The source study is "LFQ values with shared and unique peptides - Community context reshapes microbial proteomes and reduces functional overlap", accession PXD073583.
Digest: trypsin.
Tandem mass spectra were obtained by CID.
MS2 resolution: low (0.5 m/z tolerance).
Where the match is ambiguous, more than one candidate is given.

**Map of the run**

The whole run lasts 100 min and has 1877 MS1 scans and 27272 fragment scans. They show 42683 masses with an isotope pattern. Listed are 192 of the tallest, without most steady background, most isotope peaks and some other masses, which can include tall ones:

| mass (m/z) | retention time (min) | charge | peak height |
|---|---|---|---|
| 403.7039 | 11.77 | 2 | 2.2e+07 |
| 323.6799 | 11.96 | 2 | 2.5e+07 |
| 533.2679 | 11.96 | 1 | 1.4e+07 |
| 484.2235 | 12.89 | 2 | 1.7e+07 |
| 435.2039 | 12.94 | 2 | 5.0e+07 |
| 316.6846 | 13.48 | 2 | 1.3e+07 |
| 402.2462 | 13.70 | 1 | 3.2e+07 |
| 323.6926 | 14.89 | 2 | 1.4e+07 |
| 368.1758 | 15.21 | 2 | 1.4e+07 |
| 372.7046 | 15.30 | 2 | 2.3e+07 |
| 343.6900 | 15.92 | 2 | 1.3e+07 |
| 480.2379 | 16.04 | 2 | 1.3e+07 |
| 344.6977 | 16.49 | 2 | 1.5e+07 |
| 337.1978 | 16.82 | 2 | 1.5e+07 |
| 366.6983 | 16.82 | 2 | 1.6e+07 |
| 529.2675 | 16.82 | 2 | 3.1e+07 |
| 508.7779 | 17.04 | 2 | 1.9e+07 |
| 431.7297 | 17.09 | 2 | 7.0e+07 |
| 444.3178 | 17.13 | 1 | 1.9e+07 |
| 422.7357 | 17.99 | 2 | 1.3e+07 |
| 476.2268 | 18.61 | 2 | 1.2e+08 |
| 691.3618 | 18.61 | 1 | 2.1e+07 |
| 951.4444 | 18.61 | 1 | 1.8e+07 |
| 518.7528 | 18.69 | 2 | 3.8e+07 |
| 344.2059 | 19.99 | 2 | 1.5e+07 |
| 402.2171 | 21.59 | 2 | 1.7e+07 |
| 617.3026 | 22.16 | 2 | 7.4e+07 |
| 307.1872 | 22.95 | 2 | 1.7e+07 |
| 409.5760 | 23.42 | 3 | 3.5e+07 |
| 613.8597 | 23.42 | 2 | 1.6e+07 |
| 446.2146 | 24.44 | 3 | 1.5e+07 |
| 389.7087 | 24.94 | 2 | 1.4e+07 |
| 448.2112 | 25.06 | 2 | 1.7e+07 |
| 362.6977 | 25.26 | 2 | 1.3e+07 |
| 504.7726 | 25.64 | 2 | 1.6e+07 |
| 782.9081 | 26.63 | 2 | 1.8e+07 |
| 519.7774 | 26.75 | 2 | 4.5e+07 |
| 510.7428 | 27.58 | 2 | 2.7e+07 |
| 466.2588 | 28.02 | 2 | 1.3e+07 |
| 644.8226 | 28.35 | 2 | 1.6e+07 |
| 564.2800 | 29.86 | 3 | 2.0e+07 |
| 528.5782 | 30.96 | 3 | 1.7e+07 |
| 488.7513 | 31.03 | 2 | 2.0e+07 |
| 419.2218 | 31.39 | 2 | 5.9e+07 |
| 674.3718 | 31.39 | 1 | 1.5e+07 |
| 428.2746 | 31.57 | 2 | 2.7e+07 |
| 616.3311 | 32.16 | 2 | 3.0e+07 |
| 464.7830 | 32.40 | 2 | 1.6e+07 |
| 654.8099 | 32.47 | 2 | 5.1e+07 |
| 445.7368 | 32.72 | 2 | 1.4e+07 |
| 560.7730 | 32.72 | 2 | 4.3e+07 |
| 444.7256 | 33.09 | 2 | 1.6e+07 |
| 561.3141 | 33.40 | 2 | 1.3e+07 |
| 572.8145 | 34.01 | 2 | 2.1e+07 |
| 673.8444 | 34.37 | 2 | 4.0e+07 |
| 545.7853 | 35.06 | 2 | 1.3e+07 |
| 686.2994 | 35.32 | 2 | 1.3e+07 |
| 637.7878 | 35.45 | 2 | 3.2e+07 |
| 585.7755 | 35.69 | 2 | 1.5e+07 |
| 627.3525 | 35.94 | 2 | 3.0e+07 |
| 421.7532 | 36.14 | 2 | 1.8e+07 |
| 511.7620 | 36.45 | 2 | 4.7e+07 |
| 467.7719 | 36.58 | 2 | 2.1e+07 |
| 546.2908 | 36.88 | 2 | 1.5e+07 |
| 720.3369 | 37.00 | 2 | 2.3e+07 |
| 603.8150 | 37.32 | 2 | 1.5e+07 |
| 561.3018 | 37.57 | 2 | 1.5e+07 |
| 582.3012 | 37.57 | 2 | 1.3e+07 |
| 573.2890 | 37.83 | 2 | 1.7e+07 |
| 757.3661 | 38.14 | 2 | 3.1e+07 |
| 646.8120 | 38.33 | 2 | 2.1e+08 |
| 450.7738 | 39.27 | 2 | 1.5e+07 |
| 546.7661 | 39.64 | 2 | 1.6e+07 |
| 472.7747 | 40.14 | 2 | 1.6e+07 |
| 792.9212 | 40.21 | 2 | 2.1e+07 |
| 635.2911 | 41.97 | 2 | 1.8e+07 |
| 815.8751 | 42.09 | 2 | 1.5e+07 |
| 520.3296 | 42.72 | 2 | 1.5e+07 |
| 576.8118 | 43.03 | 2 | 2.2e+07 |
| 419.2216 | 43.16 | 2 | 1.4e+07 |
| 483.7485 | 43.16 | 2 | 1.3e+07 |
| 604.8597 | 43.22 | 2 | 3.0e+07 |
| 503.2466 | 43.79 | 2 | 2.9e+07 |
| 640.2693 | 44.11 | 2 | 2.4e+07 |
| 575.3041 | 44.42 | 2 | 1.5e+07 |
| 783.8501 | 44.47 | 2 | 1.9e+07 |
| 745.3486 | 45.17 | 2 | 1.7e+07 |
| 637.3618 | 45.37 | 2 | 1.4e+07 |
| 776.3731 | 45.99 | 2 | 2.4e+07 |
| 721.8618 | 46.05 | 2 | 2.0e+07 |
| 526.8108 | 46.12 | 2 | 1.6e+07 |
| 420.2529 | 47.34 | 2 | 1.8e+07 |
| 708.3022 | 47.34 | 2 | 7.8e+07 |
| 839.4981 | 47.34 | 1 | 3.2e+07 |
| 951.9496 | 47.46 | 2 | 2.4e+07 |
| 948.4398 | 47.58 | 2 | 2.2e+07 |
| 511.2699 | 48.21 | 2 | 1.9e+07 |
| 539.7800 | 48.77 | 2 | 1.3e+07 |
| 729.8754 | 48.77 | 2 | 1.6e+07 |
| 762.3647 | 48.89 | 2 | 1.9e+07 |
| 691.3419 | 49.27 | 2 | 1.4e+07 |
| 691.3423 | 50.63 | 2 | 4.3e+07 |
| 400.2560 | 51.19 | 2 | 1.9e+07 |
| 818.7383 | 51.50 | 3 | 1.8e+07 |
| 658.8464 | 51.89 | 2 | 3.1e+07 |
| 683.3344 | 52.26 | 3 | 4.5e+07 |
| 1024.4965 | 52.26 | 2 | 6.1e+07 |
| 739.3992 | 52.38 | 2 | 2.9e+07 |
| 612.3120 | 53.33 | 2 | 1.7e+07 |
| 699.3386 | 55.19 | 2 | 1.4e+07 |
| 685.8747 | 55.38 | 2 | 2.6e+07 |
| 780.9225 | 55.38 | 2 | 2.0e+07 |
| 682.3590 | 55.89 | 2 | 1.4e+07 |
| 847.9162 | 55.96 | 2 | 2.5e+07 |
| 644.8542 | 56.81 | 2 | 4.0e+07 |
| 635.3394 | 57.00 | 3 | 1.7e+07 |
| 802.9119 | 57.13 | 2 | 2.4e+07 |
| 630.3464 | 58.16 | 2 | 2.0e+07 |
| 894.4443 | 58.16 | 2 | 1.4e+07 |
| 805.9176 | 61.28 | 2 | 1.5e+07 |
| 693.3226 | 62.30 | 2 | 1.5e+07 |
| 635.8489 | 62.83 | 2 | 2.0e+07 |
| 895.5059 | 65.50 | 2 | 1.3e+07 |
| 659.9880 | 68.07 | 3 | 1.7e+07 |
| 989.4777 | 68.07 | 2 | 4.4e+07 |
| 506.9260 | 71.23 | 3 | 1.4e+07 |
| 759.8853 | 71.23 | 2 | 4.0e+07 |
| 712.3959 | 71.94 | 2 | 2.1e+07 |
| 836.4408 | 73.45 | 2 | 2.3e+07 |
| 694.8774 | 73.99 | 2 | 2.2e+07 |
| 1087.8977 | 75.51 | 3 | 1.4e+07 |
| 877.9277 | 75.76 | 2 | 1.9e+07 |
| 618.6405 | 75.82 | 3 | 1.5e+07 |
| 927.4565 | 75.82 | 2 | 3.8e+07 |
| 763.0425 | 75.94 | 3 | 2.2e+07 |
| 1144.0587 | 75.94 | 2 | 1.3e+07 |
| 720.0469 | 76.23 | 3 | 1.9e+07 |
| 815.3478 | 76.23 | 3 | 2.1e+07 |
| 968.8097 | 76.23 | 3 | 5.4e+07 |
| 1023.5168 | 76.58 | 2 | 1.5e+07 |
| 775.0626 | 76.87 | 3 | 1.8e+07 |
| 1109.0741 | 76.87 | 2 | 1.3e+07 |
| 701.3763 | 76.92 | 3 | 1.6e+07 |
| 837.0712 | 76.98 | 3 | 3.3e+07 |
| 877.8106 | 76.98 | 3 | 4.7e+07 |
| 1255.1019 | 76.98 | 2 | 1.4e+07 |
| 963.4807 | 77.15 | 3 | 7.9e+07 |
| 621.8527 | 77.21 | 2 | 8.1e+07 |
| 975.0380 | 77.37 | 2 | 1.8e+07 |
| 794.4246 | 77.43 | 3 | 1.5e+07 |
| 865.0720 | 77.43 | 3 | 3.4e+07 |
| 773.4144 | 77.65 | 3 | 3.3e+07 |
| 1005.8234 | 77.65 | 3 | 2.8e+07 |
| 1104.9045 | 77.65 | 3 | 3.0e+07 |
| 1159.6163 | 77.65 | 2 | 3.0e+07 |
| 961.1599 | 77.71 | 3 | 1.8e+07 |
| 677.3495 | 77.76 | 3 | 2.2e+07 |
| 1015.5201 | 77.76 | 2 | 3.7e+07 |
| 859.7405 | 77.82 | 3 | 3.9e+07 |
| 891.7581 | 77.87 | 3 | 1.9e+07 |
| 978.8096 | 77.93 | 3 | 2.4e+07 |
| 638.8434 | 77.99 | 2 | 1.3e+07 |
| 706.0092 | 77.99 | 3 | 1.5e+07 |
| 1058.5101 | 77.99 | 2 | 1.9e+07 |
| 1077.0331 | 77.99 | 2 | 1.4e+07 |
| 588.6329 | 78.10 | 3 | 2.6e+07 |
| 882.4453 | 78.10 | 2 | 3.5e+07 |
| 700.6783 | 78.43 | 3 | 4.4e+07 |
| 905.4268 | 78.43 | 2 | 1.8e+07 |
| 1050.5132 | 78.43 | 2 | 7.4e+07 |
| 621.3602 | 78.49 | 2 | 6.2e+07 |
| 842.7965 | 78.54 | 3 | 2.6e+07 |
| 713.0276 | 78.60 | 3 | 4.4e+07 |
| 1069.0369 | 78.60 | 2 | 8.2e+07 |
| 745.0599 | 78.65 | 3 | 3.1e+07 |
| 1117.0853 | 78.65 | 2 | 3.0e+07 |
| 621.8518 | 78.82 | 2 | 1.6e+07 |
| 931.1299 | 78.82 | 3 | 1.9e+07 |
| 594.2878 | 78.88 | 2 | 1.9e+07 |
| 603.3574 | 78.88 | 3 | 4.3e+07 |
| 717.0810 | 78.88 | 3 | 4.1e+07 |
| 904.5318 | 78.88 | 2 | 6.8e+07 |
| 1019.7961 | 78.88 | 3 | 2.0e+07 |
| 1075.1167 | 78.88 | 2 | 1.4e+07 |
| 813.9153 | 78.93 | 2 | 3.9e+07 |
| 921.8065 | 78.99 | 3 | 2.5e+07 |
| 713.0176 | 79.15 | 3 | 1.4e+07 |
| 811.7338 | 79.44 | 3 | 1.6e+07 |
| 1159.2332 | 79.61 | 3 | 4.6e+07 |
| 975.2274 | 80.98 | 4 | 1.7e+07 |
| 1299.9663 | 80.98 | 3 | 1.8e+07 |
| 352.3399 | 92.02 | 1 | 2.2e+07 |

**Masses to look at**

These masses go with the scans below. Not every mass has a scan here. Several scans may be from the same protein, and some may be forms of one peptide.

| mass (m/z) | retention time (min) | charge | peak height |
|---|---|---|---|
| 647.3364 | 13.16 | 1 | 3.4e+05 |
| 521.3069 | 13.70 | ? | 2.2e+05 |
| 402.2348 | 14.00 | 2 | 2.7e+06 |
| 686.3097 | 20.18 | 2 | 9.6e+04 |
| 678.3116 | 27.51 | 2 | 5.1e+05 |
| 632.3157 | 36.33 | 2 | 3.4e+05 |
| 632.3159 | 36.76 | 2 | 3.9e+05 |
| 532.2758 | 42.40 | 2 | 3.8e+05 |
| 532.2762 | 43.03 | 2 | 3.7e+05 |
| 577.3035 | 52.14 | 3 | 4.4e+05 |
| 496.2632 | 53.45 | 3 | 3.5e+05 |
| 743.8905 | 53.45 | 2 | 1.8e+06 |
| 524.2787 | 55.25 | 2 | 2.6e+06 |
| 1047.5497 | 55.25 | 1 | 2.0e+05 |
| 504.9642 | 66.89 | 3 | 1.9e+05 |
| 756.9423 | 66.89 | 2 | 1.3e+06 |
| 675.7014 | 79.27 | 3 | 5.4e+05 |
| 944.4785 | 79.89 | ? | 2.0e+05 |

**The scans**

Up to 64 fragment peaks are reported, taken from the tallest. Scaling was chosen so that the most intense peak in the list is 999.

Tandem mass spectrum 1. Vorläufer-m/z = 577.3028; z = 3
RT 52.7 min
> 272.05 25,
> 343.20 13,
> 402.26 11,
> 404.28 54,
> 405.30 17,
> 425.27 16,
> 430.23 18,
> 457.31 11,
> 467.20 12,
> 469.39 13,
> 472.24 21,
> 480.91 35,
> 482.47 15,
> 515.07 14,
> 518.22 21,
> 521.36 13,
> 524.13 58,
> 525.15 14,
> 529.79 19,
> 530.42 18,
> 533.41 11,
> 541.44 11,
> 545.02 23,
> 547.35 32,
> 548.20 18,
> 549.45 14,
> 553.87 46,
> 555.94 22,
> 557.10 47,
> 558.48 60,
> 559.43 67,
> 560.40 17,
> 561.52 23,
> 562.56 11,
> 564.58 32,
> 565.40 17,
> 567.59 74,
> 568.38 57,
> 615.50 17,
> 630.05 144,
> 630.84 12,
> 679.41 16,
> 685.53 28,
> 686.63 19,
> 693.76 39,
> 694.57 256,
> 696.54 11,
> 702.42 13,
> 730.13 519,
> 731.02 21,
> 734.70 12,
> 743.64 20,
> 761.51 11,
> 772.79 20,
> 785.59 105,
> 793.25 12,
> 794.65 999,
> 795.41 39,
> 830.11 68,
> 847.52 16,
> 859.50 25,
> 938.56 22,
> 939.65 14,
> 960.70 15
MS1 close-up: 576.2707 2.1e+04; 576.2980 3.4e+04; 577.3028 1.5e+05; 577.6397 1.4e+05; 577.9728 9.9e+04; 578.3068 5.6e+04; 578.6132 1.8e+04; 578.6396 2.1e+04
Ions assigned: 480.91 = y8^2, 545.02 = y9^2, 630.05 = y11^2, 694.57 = y12^2, 730.13 = y13^2, 794.65 = y14^2, 830.11 = y15^2, 272.05 = b3, 472.24 = b5, 785.59 = y14-18^2
Leading candidate: AAEAELGQIESQLKDK (probable)
Protein: Uncharacterized conserved protein YaaN involved in tellurite resistance (SAMN02745229_02829, A0A1M5ZYL4, Butyrivibrio fibrisolvens)

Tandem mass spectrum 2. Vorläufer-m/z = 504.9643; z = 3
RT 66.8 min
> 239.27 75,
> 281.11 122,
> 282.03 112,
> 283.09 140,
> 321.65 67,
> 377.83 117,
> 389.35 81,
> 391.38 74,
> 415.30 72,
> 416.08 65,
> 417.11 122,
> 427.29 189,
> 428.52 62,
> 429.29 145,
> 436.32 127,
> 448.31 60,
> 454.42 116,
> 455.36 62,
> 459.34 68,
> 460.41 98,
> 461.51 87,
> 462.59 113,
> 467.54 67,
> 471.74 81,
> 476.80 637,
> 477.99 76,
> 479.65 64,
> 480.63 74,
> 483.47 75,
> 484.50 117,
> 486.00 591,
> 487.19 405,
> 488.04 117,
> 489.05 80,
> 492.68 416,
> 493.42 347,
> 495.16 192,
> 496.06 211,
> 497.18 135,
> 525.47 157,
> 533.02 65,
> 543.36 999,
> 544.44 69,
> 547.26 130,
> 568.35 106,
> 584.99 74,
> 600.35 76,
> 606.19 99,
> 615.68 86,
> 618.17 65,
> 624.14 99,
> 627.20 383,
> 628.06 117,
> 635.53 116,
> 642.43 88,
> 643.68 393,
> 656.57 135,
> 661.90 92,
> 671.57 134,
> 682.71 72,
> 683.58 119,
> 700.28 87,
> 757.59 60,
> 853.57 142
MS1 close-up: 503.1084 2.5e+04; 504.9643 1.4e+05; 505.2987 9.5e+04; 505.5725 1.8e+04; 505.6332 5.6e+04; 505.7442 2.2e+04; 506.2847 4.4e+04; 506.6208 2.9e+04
Ions assigned: 656.57 = y5, 757.59 = y6, 436.32 = y7^2, 642.43 = b6, 321.65 = b6^2, 429.29 = b8^2 or y3-17, 476.80 = b9-18^2 or y8-18^2, 486.00 = y8^2 or b9^2, 543.36 = y4 or b5
Leading candidate: IQSTIVNTIPLWK (probable)
Protein: Uncharacterized conserved protein YaaN involved in tellurite resistance (SAMN02745229_02829, A0A1M5ZYL4, Butyrivibrio fibrisolvens)

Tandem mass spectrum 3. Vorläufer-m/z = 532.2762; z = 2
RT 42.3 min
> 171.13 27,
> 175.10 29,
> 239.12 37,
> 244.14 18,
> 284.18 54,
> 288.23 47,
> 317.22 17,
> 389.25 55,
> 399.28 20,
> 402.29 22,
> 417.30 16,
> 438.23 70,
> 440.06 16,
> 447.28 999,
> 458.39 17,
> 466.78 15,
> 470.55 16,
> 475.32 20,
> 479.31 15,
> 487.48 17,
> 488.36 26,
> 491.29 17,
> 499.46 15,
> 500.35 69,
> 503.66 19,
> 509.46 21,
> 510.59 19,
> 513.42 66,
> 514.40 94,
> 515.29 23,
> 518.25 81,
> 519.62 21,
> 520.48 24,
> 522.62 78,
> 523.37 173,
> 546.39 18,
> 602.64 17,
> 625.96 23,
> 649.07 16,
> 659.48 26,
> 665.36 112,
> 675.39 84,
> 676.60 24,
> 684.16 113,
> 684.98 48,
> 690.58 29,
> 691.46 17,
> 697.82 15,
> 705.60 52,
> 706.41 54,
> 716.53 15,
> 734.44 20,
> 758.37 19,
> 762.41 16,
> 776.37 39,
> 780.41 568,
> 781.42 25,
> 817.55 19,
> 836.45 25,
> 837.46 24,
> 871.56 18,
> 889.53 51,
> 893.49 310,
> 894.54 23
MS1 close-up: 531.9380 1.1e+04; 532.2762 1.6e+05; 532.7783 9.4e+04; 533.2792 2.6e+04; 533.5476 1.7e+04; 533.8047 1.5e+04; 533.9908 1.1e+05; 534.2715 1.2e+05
Ions assigned: 175.10 = y1, 288.23 = y2, 389.25 = y3, 518.25 = y4, 665.36 = y5, 780.41 = y6, 893.49 = y7, 447.28 = y7^2, 171.13 = b2, 284.18 = b3, 675.39 = b6, 776.37 = b7, 889.53 = b8, 500.35 = y4-18, 523.37 = precursor-18^2, 781.42 = y6 13C, 894.54 = y7 13C
Leading candidate: GIIDM[+15.9949]ETLR (secure)
Protein: Uncharacterized conserved protein YaaN involved in tellurite resistance (SAMN02745229_02829, A0A1M5ZYL4, Butyrivibrio fibrisolvens)

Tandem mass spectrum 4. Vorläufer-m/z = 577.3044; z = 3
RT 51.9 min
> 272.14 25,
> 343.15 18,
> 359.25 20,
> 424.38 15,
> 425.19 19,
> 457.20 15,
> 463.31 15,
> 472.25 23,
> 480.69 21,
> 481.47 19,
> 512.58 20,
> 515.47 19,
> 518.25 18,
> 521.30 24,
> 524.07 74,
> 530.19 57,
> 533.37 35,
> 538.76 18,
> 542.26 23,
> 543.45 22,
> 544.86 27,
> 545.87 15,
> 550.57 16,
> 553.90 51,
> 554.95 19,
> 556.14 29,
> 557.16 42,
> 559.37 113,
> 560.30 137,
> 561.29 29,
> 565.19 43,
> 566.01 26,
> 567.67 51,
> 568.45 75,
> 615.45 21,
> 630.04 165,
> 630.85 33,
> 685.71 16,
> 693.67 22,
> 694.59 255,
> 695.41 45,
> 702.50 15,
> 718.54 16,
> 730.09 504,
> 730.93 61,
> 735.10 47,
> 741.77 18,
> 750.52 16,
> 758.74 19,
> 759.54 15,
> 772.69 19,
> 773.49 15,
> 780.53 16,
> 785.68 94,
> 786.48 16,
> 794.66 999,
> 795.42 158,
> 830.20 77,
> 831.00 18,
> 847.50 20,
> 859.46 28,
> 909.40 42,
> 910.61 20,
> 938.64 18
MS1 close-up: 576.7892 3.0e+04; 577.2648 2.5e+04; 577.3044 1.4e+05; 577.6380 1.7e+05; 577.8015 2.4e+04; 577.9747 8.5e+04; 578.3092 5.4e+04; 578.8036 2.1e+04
Same precursor as scan 1. Shared peaks include scan 1's b3, b5, y8^2, y9^2, y11^2, y12^2, y13^2 and y14^2.
Ions assigned: 847.50 = y7, 480.69 = y8^2, 544.86 = y9^2, 630.04 = y11^2, 694.59 = y12^2, 730.09 = y13^2, 794.66 = y14^2, 272.14 = b3, 472.25 = b5, 735.10 = b14^2, 785.68 = y14-18^2
Leading candidate: AAEAELGQIESQLKDK (secure)
Protein: Uncharacterized conserved protein YaaN involved in tellurite resistance (SAMN02745229_02829, A0A1M5ZYL4, Butyrivibrio fibrisolvens)

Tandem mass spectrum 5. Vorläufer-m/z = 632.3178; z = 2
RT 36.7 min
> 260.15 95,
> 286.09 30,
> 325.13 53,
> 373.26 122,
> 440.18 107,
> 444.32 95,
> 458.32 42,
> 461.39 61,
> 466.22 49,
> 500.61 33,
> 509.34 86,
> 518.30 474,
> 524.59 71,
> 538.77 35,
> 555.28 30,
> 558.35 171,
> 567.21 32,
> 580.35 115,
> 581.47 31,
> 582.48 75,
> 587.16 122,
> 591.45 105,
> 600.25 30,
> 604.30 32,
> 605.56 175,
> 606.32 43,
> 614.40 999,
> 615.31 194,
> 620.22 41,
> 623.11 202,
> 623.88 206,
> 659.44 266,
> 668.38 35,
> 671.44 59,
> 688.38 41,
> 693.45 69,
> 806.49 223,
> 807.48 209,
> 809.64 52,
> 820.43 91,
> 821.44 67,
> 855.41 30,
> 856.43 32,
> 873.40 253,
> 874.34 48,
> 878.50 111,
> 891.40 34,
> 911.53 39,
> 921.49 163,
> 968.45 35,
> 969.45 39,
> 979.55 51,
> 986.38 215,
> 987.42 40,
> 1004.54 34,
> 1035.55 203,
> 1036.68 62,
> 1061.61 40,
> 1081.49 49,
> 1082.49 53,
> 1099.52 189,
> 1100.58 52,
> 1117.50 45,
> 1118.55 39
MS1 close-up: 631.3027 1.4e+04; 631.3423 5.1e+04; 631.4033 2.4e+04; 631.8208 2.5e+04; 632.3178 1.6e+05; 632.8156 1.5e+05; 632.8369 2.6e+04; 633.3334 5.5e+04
Ions assigned: 260.15 = y2, 373.26 = y3, 444.32 = y4, 558.35 = y5, 659.44 = y6, 806.49 = y7, 921.49 = y8, 461.39 = y8^2, 1035.55 = y9, 518.30 = y9^2, 458.32 = b4, 820.43 = b7, 891.40 = b8, 1004.54 = b9, 1117.50 = b10, 509.34 = y9-18^2, 325.13 = b3-18, 440.18 = b4-18, 587.16 = b5-18, 688.38 = b6-18, 873.40 = b8-18, 986.38 = b9-18, 1099.52 = b10-18, 1036.68 = y9 13C, 1118.55 = b10 13C
Leading candidate: EVNDM[+15.9949]TNALLK (secure)
Protein: Uncharacterized conserved protein YaaN involved in tellurite resistance (SAMN02745229_02829, A0A1M5ZYL4, Butyrivibrio fibrisolvens)

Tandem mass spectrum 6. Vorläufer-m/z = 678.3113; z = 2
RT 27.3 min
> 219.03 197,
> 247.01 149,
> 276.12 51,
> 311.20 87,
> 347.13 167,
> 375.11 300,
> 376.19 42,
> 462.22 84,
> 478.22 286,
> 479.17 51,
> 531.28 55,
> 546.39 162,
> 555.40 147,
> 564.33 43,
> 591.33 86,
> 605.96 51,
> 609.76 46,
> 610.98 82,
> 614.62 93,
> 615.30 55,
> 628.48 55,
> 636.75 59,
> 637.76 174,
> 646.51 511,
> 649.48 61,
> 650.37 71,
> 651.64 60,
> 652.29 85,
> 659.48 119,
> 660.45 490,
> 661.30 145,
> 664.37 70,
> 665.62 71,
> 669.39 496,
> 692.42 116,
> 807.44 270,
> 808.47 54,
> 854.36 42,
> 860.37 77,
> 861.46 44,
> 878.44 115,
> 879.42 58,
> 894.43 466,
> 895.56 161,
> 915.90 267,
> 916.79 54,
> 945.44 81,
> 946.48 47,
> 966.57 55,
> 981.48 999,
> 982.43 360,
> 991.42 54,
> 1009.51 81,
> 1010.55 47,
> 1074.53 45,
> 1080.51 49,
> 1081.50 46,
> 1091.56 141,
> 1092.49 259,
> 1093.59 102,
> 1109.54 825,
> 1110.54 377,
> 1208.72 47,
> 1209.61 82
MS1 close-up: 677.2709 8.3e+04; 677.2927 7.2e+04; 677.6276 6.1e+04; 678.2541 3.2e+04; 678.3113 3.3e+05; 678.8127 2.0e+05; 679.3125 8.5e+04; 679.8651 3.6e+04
Ions assigned: 276.12 = y2, 478.22 = y4, 591.33 = y5, 692.42 = y6, 807.44 = y7, 894.43 = y8, 981.48 = y9, 1109.54 = y10, 555.40 = y10^2, 1208.72 = y11, 247.01 = b2, 375.11 = b3, 462.22 = b4, 664.37 = b6, 878.44 = b8, 1009.51 = b9, 1080.51 = b10, 1209.61 = b11, 1091.56 = y10-18, 1092.49 = y10-17, 546.39 = y10-18^2, 531.28 = b5-18, 860.37 = b8-18, 991.42 = b9-18, 219.03 = a2, 347.13 = y3 or a3, 669.39 = precursor-18^2, 376.19 = b3 13C, 479.17 = y4 13C, 808.47 = y7 13C, 879.42 = b8 13C, 895.56 = y8 13C, 982.43 = y9 13C, 1010.55 = b9 13C, 1093.59 = y10-17 13C, 1110.54 = y10 13C
Leading candidate: M[+15.9949]VQSSDTIMAEK (secure)
Protein: Uncharacterized conserved protein YaaN involved in tellurite resistance (SAMN02745229_02829, A0A1M5ZYL4, Butyrivibrio fibrisolvens)

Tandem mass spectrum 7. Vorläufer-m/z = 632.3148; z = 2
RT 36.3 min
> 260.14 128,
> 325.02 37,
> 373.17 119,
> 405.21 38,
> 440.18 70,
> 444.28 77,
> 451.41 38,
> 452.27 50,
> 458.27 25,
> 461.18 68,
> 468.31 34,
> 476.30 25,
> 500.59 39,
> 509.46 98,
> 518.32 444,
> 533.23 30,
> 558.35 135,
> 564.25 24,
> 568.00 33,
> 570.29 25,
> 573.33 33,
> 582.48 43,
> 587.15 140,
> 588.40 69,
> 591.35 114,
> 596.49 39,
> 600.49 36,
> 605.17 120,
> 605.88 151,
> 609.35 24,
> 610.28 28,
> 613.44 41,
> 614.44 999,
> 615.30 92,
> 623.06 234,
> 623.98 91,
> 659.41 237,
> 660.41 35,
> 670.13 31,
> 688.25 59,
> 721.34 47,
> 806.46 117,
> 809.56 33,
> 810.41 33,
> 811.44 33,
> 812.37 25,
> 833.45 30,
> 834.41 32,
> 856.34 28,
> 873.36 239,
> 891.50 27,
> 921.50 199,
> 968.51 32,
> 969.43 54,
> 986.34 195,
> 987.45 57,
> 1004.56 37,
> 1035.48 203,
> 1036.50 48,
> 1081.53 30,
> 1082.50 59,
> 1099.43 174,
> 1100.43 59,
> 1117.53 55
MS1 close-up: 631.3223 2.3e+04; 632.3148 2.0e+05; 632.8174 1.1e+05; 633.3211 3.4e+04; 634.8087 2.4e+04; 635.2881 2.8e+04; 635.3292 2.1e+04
The same precursor as scan 5 and at about the same time. Recurring here: that scan's y4, y5, y6, y7, y8, y8^2, y9 and y9^2.
Ions assigned: 260.14 = y2, 373.17 = y3, 444.28 = y4, 558.35 = y5, 659.41 = y6, 806.46 = y7, 921.50 = y8, 461.18 = y8^2, 1035.48 = y9, 518.32 = y9^2, 458.27 = b4, 605.17 = b5, 509.46 = y9-18^2, 440.18 = b4-18, 587.15 = b5-18, 688.25 = b6-18, 873.36 = b8-18, 986.34 = b9-18, 1099.43 = b10-18, 623.06 = precursor-18^2, 660.41 = y6 13C, 1036.50 = y9 13C
Leading candidate: EVNDM[+15.9949]TNALLK (secure)
Protein: Uncharacterized conserved protein YaaN involved in tellurite resistance (SAMN02745229_02829, A0A1M5ZYL4, Butyrivibrio fibrisolvens)

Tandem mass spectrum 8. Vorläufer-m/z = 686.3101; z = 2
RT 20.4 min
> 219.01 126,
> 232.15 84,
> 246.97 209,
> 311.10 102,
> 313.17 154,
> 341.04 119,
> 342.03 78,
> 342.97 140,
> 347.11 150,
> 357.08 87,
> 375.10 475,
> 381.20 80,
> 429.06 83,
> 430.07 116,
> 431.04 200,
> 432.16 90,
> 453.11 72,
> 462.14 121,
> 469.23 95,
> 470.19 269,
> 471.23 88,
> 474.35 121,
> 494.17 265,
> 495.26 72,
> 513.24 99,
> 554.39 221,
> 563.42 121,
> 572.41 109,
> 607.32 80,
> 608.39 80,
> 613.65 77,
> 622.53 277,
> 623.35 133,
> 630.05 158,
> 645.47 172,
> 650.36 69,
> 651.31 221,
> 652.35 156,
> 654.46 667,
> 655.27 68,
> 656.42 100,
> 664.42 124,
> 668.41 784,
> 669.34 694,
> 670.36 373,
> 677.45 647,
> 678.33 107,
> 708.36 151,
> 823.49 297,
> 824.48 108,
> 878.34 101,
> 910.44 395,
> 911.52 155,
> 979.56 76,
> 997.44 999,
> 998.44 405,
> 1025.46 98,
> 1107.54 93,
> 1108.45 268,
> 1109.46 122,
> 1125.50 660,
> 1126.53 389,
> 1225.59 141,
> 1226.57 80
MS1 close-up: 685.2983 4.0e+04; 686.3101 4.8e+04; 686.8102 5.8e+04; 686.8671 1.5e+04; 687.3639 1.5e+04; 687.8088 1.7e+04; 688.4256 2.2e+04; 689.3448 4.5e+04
Against scan 6, this peptide measures about 16.00 Da heavier. Shared peaks include that scan's b2, b3, b4 and b8. Shifted by that mass: that scan's b9 to 1025.46, b11 to 1225.59, y4 to 494.17, y5 to 607.32, y6 to 708.36.
Ions assigned: 494.17 = y4, 607.32 = y5, 708.36 = y6, 823.49 = y7, 910.44 = y8, 997.44 = y9, 1125.50 = y10, 563.42 = y10^2, 246.97 = b2, 375.10 = b3, 462.14 = b4, 878.34 = b8, 1025.46 = b9, 1225.59 = b11, 979.56 = y9-18, 1108.45 = y10-17, 357.08 = b3-18, 219.01 = a2, 347.11 = y3 or a3, 677.45 = precursor-18^2, 495.26 = y4 13C, 824.48 = y7 13C, 911.52 = y8 13C, 998.44 = y9 13C, 1109.46 = y10-17 13C, 1126.53 = y10 13C, 1226.57 = b11 13C
Leading candidate: M[+15.9949]VQSSDTIM[+15.9949]AEK (secure)
Protein: Uncharacterized conserved protein YaaN involved in tellurite resistance (SAMN02745229_02829, A0A1M5ZYL4, Butyrivibrio fibrisolvens)

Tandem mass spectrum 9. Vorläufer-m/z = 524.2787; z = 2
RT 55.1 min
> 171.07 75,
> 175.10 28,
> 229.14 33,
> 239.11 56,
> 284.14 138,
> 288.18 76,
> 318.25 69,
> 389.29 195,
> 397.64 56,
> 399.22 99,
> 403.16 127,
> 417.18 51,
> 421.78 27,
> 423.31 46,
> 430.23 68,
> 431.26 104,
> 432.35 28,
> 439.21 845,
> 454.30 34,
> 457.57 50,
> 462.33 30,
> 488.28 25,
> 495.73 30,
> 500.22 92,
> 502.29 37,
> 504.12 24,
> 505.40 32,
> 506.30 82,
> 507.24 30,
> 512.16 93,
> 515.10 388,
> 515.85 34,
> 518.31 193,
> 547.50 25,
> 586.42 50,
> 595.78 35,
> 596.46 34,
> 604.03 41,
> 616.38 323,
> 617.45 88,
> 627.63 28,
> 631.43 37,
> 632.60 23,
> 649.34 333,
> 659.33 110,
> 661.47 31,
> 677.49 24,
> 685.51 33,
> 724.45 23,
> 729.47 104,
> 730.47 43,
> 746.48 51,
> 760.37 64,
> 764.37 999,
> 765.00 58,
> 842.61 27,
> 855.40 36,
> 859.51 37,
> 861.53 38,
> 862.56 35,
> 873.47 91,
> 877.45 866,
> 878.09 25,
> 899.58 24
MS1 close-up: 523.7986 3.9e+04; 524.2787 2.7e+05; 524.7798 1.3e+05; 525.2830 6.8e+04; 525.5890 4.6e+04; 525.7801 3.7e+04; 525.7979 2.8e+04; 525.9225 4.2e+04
Compared with scan 3, this peptide measures about 16.00 Da lighter. The peaks in common include scan 3's b2, b3, y1, y2, y3 and y4. Shifted by that mass: that scan's b6 to 659.33, b7 to 760.37, b8 to 873.47, y5 to 649.34, y6 to 764.37.
Ions assigned: 175.10 = y1, 288.18 = y2, 389.29 = y3, 518.31 = y4, 649.34 = y5, 764.37 = y6, 877.45 = y7, 439.21 = y7^2, 495.73 = y8^2, 171.07 = b2, 284.14 = b3, 399.22 = b4, 659.33 = b6, 760.37 = b7, 873.47 = b8, 500.22 = y4-18, 859.51 = y7-18, 512.16 = b5-18, 855.40 = b8-18, 502.29 = a5, 515.10 = precursor-18^2
Leading candidate: GIIDMETLR (secure)
Protein: Uncharacterized conserved protein YaaN involved in tellurite resistance (SAMN02745229_02829, A0A1M5ZYL4, Butyrivibrio fibrisolvens)

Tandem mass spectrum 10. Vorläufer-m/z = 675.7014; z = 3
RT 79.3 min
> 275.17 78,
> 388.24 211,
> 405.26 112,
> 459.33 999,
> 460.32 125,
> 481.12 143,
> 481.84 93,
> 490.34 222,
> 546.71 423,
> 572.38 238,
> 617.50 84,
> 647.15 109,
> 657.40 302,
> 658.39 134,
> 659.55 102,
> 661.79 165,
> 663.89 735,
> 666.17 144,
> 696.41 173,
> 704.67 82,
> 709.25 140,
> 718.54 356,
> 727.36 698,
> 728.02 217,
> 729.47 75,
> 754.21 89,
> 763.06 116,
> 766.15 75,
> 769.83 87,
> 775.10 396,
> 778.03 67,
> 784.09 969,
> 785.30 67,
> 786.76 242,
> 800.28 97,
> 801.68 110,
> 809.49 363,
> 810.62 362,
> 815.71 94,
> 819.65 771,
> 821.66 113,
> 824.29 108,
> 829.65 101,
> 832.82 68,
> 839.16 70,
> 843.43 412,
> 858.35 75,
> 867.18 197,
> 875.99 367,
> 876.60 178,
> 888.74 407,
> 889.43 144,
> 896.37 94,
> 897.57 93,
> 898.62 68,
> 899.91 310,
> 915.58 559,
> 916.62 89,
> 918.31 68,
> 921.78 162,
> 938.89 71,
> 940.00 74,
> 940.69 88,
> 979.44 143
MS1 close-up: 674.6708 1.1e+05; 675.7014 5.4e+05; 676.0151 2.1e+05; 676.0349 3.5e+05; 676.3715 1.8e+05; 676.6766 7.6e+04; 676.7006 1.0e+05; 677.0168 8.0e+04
Ions assigned: 275.17 = y2, 388.24 = y3, 459.33 = y4, 572.38 = y5, 915.58 = y8, 696.41 = b6, 809.49 = b7, 405.26 = b7^2, 896.37 = b8, 727.36 = b13^2, 784.09 = b14^2, 819.65 = b15^2, 875.99 = b16^2, 940.00 = b17^2, 490.34 = b9-18^2, 718.54 = b13-18^2, 775.10 = b14-18^2, 867.18 = b16-18^2, 460.32 = y4 13C, 916.62 = y8 13C
Leading candidate: HTNETLISTIDEVLAIQK (secure)
Protein: Uncharacterized conserved protein YaaN involved in tellurite resistance (SAMN02745229_02829, A0A1M5ZYL4, Butyrivibrio fibrisolvens)

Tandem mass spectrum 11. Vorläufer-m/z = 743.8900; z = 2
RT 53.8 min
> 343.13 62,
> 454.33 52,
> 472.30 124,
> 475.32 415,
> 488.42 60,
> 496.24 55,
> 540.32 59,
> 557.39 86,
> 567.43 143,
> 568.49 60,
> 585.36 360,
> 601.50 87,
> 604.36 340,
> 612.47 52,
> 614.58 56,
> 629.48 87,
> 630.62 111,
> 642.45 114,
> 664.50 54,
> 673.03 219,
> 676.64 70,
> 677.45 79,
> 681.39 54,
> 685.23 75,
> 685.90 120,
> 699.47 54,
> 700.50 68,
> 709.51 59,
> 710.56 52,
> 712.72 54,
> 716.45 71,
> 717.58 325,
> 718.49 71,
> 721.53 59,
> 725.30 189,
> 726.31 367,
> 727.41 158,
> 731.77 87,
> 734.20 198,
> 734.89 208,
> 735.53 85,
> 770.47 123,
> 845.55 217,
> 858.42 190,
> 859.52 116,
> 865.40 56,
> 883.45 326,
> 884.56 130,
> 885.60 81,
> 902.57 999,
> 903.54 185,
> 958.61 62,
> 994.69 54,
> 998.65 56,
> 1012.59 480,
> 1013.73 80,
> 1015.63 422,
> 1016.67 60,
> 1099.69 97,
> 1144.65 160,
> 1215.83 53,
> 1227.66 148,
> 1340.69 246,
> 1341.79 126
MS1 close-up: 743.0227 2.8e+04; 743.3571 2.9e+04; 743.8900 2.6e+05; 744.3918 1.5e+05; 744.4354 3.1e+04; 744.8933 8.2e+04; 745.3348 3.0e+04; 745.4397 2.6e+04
Against scan 4, the neutral mass is about 243.13 Da lighter. The peaks in common include that scan's b5. Moved by the same mass, divided by the ion's charge: scan 4's y7 to 604.36 (y5 here), y14^2 to 673.03 (y12^2 here).
Ions assigned: 475.32 = y4, 604.36 = y5, 717.58 = y6, 845.55 = y7, 902.57 = y8, 1015.63 = y9, 1144.65 = y10, 1215.83 = y11, 673.03 = y12^2, 343.13 = b4, 472.30 = b5, 585.36 = b6, 642.45 = b7, 770.47 = b8, 883.45 = b9, 1012.59 = b10, 1099.69 = b11, 1227.66 = b12, 1340.69 = b13, 700.50 = y6-17, 998.65 = y9-17, 454.33 = b5-18, 567.43 = b6-18, 994.69 = b10-18, 557.39 = a6, 734.89 = precursor-18^2, 568.49 = b6-18 13C, 718.49 = y6 13C, 903.54 = y8 13C, 1013.73 = b10 13C, 1016.67 = y9 13C, 1341.79 = b13 13C
Leading candidate: AAEAELGQIESQLK (secure)
Protein: Uncharacterized conserved protein YaaN involved in tellurite resistance (SAMN02745229_02829, A0A1M5ZYL4, Butyrivibrio fibrisolvens)

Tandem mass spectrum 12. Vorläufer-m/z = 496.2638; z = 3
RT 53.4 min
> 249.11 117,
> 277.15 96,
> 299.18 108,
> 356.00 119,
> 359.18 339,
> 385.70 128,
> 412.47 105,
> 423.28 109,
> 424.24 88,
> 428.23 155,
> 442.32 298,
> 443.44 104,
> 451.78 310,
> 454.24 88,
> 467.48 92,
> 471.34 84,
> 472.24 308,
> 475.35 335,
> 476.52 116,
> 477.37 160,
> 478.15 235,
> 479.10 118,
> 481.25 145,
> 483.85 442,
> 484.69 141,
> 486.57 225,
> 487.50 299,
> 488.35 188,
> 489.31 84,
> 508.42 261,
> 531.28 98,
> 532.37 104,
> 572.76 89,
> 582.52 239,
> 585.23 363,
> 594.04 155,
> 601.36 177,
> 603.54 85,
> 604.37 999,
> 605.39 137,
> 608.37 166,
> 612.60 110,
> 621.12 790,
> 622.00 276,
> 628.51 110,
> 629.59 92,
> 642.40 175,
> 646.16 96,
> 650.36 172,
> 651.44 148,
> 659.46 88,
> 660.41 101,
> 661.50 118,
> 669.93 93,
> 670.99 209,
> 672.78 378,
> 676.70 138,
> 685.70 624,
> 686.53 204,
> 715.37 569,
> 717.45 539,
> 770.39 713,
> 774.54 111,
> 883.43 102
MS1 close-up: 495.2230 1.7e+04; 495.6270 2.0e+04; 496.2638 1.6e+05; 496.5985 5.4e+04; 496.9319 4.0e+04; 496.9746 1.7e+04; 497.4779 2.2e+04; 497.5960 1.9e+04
Same neutral mass as scan 11, in a different charge state and at about the same time. Recurring here: that scan's b6, b7, b8, b9, y4, y5, y6 and y12^2.
Ions assigned: 475.35 = y4, 604.37 = y5, 717.45 = y6, 423.28 = y7^2, 451.78 = y8^2, 508.42 = y9^2, 572.76 = y10^2, 608.37 = y11^2, 672.78 = y12^2, 472.24 = b5, 585.23 = b6, 642.40 = b7, 770.39 = b8, 385.70 = b8^2, 883.43 = b9, 442.32 = b9^2, 670.99 = b13^2, 454.24 = b5-18, 476.52 = y4 13C, 605.39 = y5 13C
Leading candidate: AAEAELGQIESQLK (secure)
Protein: Uncharacterized conserved protein YaaN involved in tellurite resistance (SAMN02745229_02829, A0A1M5ZYL4, Butyrivibrio fibrisolvens)

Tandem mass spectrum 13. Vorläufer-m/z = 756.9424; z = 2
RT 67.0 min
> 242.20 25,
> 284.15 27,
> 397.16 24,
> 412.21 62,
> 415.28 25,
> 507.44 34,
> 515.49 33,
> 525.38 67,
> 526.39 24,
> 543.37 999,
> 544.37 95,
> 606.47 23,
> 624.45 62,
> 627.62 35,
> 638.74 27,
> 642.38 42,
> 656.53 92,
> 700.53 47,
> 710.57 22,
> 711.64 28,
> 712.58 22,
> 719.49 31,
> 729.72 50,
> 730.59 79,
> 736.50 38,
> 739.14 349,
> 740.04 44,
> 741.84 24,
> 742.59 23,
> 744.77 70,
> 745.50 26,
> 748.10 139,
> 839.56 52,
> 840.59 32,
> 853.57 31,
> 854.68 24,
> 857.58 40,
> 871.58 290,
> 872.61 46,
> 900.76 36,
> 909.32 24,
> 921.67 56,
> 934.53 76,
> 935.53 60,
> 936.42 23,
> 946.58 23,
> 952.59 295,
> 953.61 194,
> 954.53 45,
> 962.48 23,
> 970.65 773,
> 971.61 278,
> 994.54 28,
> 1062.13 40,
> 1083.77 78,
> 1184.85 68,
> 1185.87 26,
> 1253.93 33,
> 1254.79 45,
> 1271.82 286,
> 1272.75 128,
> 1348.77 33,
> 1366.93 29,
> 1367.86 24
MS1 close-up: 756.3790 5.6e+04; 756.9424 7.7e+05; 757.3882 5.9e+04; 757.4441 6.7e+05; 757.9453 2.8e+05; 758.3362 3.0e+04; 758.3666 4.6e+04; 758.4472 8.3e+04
Ions assigned: 656.53 = y5, 871.58 = y7, 970.65 = y8, 1083.77 = y9, 1184.85 = y10, 1271.82 = y11, 700.53 = y12^2, 242.20 = b2, 642.38 = b6, 857.58 = b8, 1366.93 = b12, 853.57 = y7-18, 1254.79 = y11-17, 412.21 = b4-18, 624.45 = b6-18, 839.56 = b8-18, 1348.77 = b12-18, 515.49 = a5, 543.37 = y4 or b5, 952.59 = b9-18 or y8-18, 748.10 = precursor-18^2, 872.61 = y7 13C, 971.61 = y8 13C, 1185.87 = y10 13C, 1272.75 = y11 13C, 1367.86 = b12 13C
Leading candidate: IQSTIVNTIPLWK (secure)
Protein: Uncharacterized conserved protein YaaN involved in tellurite resistance (SAMN02745229_02829, A0A1M5ZYL4, Butyrivibrio fibrisolvens)

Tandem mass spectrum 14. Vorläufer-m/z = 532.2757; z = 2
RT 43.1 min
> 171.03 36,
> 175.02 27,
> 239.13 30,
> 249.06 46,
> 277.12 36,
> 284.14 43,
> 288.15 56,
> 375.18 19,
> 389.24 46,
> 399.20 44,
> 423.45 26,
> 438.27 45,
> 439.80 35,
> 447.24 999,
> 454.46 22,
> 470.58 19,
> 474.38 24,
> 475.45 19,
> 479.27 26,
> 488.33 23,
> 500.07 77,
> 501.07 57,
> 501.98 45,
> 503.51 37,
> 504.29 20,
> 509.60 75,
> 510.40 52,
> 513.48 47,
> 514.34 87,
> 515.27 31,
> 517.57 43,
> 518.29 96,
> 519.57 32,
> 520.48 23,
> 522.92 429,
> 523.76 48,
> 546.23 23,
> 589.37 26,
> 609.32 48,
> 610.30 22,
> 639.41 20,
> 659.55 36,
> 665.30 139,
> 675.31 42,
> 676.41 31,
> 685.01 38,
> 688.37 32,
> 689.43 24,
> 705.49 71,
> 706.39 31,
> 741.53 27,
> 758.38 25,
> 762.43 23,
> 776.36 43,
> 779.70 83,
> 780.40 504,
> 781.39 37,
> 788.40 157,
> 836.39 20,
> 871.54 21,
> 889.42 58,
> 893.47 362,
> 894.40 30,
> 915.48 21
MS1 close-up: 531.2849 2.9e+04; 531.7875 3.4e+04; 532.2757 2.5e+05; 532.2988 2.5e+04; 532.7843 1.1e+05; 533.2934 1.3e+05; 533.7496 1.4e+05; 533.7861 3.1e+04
The same precursor as scan 3. Recurring here: scan 3's y1, y2, y3, y4, y5, y6, y7 and y7^2.
Ions assigned: 175.02 = y1, 288.15 = y2, 389.24 = y3, 518.29 = y4, 665.30 = y5, 780.40 = y6, 893.47 = y7, 447.24 = y7^2, 171.03 = b2, 284.14 = b3, 399.20 = b4, 546.23 = b5, 675.31 = b6, 776.36 = b7, 889.42 = b8, 758.38 = b7-18, 522.92 = precursor-18^2, 781.39 = y6 13C, 894.40 = y7 13C
Leading candidate: GIIDM[+15.9949]ETLR (secure)
Protein: Uncharacterized conserved protein YaaN involved in tellurite resistance (SAMN02745229_02829, A0A1M5ZYL4, Butyrivibrio fibrisolvens)

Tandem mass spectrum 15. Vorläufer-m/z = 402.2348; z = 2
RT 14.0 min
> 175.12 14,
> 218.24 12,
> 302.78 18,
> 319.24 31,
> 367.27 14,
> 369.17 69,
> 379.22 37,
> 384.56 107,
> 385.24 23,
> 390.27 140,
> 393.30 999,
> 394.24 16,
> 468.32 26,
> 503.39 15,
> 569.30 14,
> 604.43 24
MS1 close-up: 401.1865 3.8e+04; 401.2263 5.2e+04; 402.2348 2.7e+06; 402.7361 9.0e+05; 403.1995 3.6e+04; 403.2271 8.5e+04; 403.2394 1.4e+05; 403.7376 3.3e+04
Ions assigned: 218.24 = y2, 319.24 = y3, 390.27 = y4, 604.43 = y6, 468.32 = b5-17, 569.30 = b6-17, 393.30 = precursor-18^2
Leading candidate: QATIATAK (secure)
Protein: Uncharacterized conserved protein YaaN involved in tellurite resistance (SAMN02745229_02829, A0A1M5ZYL4, Butyrivibrio fibrisolvens)

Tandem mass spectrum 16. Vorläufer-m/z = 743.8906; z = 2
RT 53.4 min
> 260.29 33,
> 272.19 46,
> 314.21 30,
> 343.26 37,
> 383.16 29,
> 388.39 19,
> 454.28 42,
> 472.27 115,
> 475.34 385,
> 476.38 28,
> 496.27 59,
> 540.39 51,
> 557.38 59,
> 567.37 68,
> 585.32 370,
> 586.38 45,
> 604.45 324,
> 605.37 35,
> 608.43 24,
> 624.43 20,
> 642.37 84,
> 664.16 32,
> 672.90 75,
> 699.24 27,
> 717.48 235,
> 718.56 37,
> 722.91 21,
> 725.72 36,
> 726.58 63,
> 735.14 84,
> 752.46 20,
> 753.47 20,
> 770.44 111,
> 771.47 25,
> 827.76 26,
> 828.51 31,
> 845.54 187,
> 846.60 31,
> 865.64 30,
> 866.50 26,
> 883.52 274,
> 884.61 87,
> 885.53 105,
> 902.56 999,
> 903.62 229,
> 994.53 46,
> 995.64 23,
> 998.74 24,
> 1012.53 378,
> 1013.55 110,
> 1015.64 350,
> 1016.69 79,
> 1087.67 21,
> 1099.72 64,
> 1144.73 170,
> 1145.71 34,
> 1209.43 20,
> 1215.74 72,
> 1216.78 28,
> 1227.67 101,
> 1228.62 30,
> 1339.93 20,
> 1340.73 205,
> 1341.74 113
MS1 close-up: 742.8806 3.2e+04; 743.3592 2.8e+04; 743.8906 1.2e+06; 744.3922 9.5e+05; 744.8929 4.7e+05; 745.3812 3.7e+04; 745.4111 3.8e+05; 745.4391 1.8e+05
Same precursor as scan 11 and at about the same time. Recurring here: scan 11's y5, y6, y7, y8, y9, y10, y11 and y12^2.
Ions assigned: 260.29 = y2, 388.39 = y3, 475.34 = y4, 604.45 = y5, 717.48 = y6, 845.54 = y7, 902.56 = y8, 1015.64 = y9, 1144.73 = y10, 1215.74 = y11, 608.43 = y11^2, 672.90 = y12^2, 272.19 = b3, 343.26 = b4, 472.27 = b5, 585.32 = b6, 642.37 = b7, 770.44 = b8, 883.52 = b9, 1012.53 = b10, 1099.72 = b11, 1227.67 = b12, 1340.73 = b13, 828.51 = y7-17, 885.53 = y8-17, 454.28 = b5-18, 567.37 = b6-18, 624.43 = b7-18, 752.46 = b8-18, 753.47 = b8-17, 865.64 = b9-18, 994.53 = b10-18, 557.38 = a6, 735.14 = precursor-18^2, 476.38 = y4 13C, 605.37 = y5 13C, 718.56 = y6 13C, 771.47 = b8 13C, 846.60 = y7 13C, 884.61 = b9 13C, 903.62 = y8 13C, 1013.55 = b10 13C, 1016.69 = y9 13C, 1145.71 = y10 13C, 1216.78 = y11 13C, 1228.62 = b12 13C, 1341.74 = b13 13C
Leading candidate: AAEAELGQIESQLK (secure)
Protein: Uncharacterized conserved protein YaaN involved in tellurite resistance (SAMN02745229_02829, A0A1M5ZYL4, Butyrivibrio fibrisolvens)

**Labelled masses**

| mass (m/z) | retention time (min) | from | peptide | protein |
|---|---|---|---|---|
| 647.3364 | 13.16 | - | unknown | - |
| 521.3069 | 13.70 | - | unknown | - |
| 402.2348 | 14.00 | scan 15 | QATIATAK | Uncharacterized conserved protein YaaN involved in tellurite resistance (A0A1M5ZYL4) |
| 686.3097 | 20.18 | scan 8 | M[+15.9949]VQSSDTIM[+15.9949]AEK | Uncharacterized conserved protein YaaN involved in tellurite resistance (A0A1M5ZYL4) |
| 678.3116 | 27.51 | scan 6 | M[+15.9949]VQSSDTIMAEK | Uncharacterized conserved protein YaaN involved in tellurite resistance (A0A1M5ZYL4) |
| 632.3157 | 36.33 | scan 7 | EVNDM[+15.9949]TNALLK | Uncharacterized conserved protein YaaN involved in tellurite resistance (A0A1M5ZYL4) |
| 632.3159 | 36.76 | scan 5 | EVNDM[+15.9949]TNALLK | Uncharacterized conserved protein YaaN involved in tellurite resistance (A0A1M5ZYL4) |
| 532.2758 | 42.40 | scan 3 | GIIDM[+15.9949]ETLR | Uncharacterized conserved protein YaaN involved in tellurite resistance (A0A1M5ZYL4) |
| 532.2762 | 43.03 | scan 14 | GIIDM[+15.9949]ETLR | Uncharacterized conserved protein YaaN involved in tellurite resistance (A0A1M5ZYL4) |
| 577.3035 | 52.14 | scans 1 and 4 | AAEAELGQIESQLKDK | Uncharacterized conserved protein YaaN involved in tellurite resistance (A0A1M5ZYL4) |
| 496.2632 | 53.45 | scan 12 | AAEAELGQIESQLK | Uncharacterized conserved protein YaaN involved in tellurite resistance (A0A1M5ZYL4) |
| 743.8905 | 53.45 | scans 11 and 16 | AAEAELGQIESQLK | Uncharacterized conserved protein YaaN involved in tellurite resistance (A0A1M5ZYL4) |
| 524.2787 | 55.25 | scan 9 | GIIDMETLR | Uncharacterized conserved protein YaaN involved in tellurite resistance (A0A1M5ZYL4) |
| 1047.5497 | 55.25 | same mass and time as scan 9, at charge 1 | GIIDMETLR | Uncharacterized conserved protein YaaN involved in tellurite resistance (A0A1M5ZYL4) |
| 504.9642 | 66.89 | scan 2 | IQSTIVNTIPLWK | Uncharacterized conserved protein YaaN involved in tellurite resistance (A0A1M5ZYL4) |
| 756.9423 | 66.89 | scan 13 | IQSTIVNTIPLWK | Uncharacterized conserved protein YaaN involved in tellurite resistance (A0A1M5ZYL4) |
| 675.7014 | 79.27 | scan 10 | HTNETLISTIDEVLAIQK | Uncharacterized conserved protein YaaN involved in tellurite resistance (A0A1M5ZYL4) |
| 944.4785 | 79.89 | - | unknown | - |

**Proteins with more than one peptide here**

- Scans 1, 2, 3, 4, 5, 6, 7, 8, 9, 10, 11, 12, 13, 14, 15 and 16: 8 peptides of Uncharacterized conserved protein YaaN involved in tellurite resistance (SAMN02745229_02829, A0A1M5ZYL4, Butyrivibrio fibrisolvens). These scans cover residues 258-282, 303-313, 321-328, 333-359 and 367-382 of its 389 residues.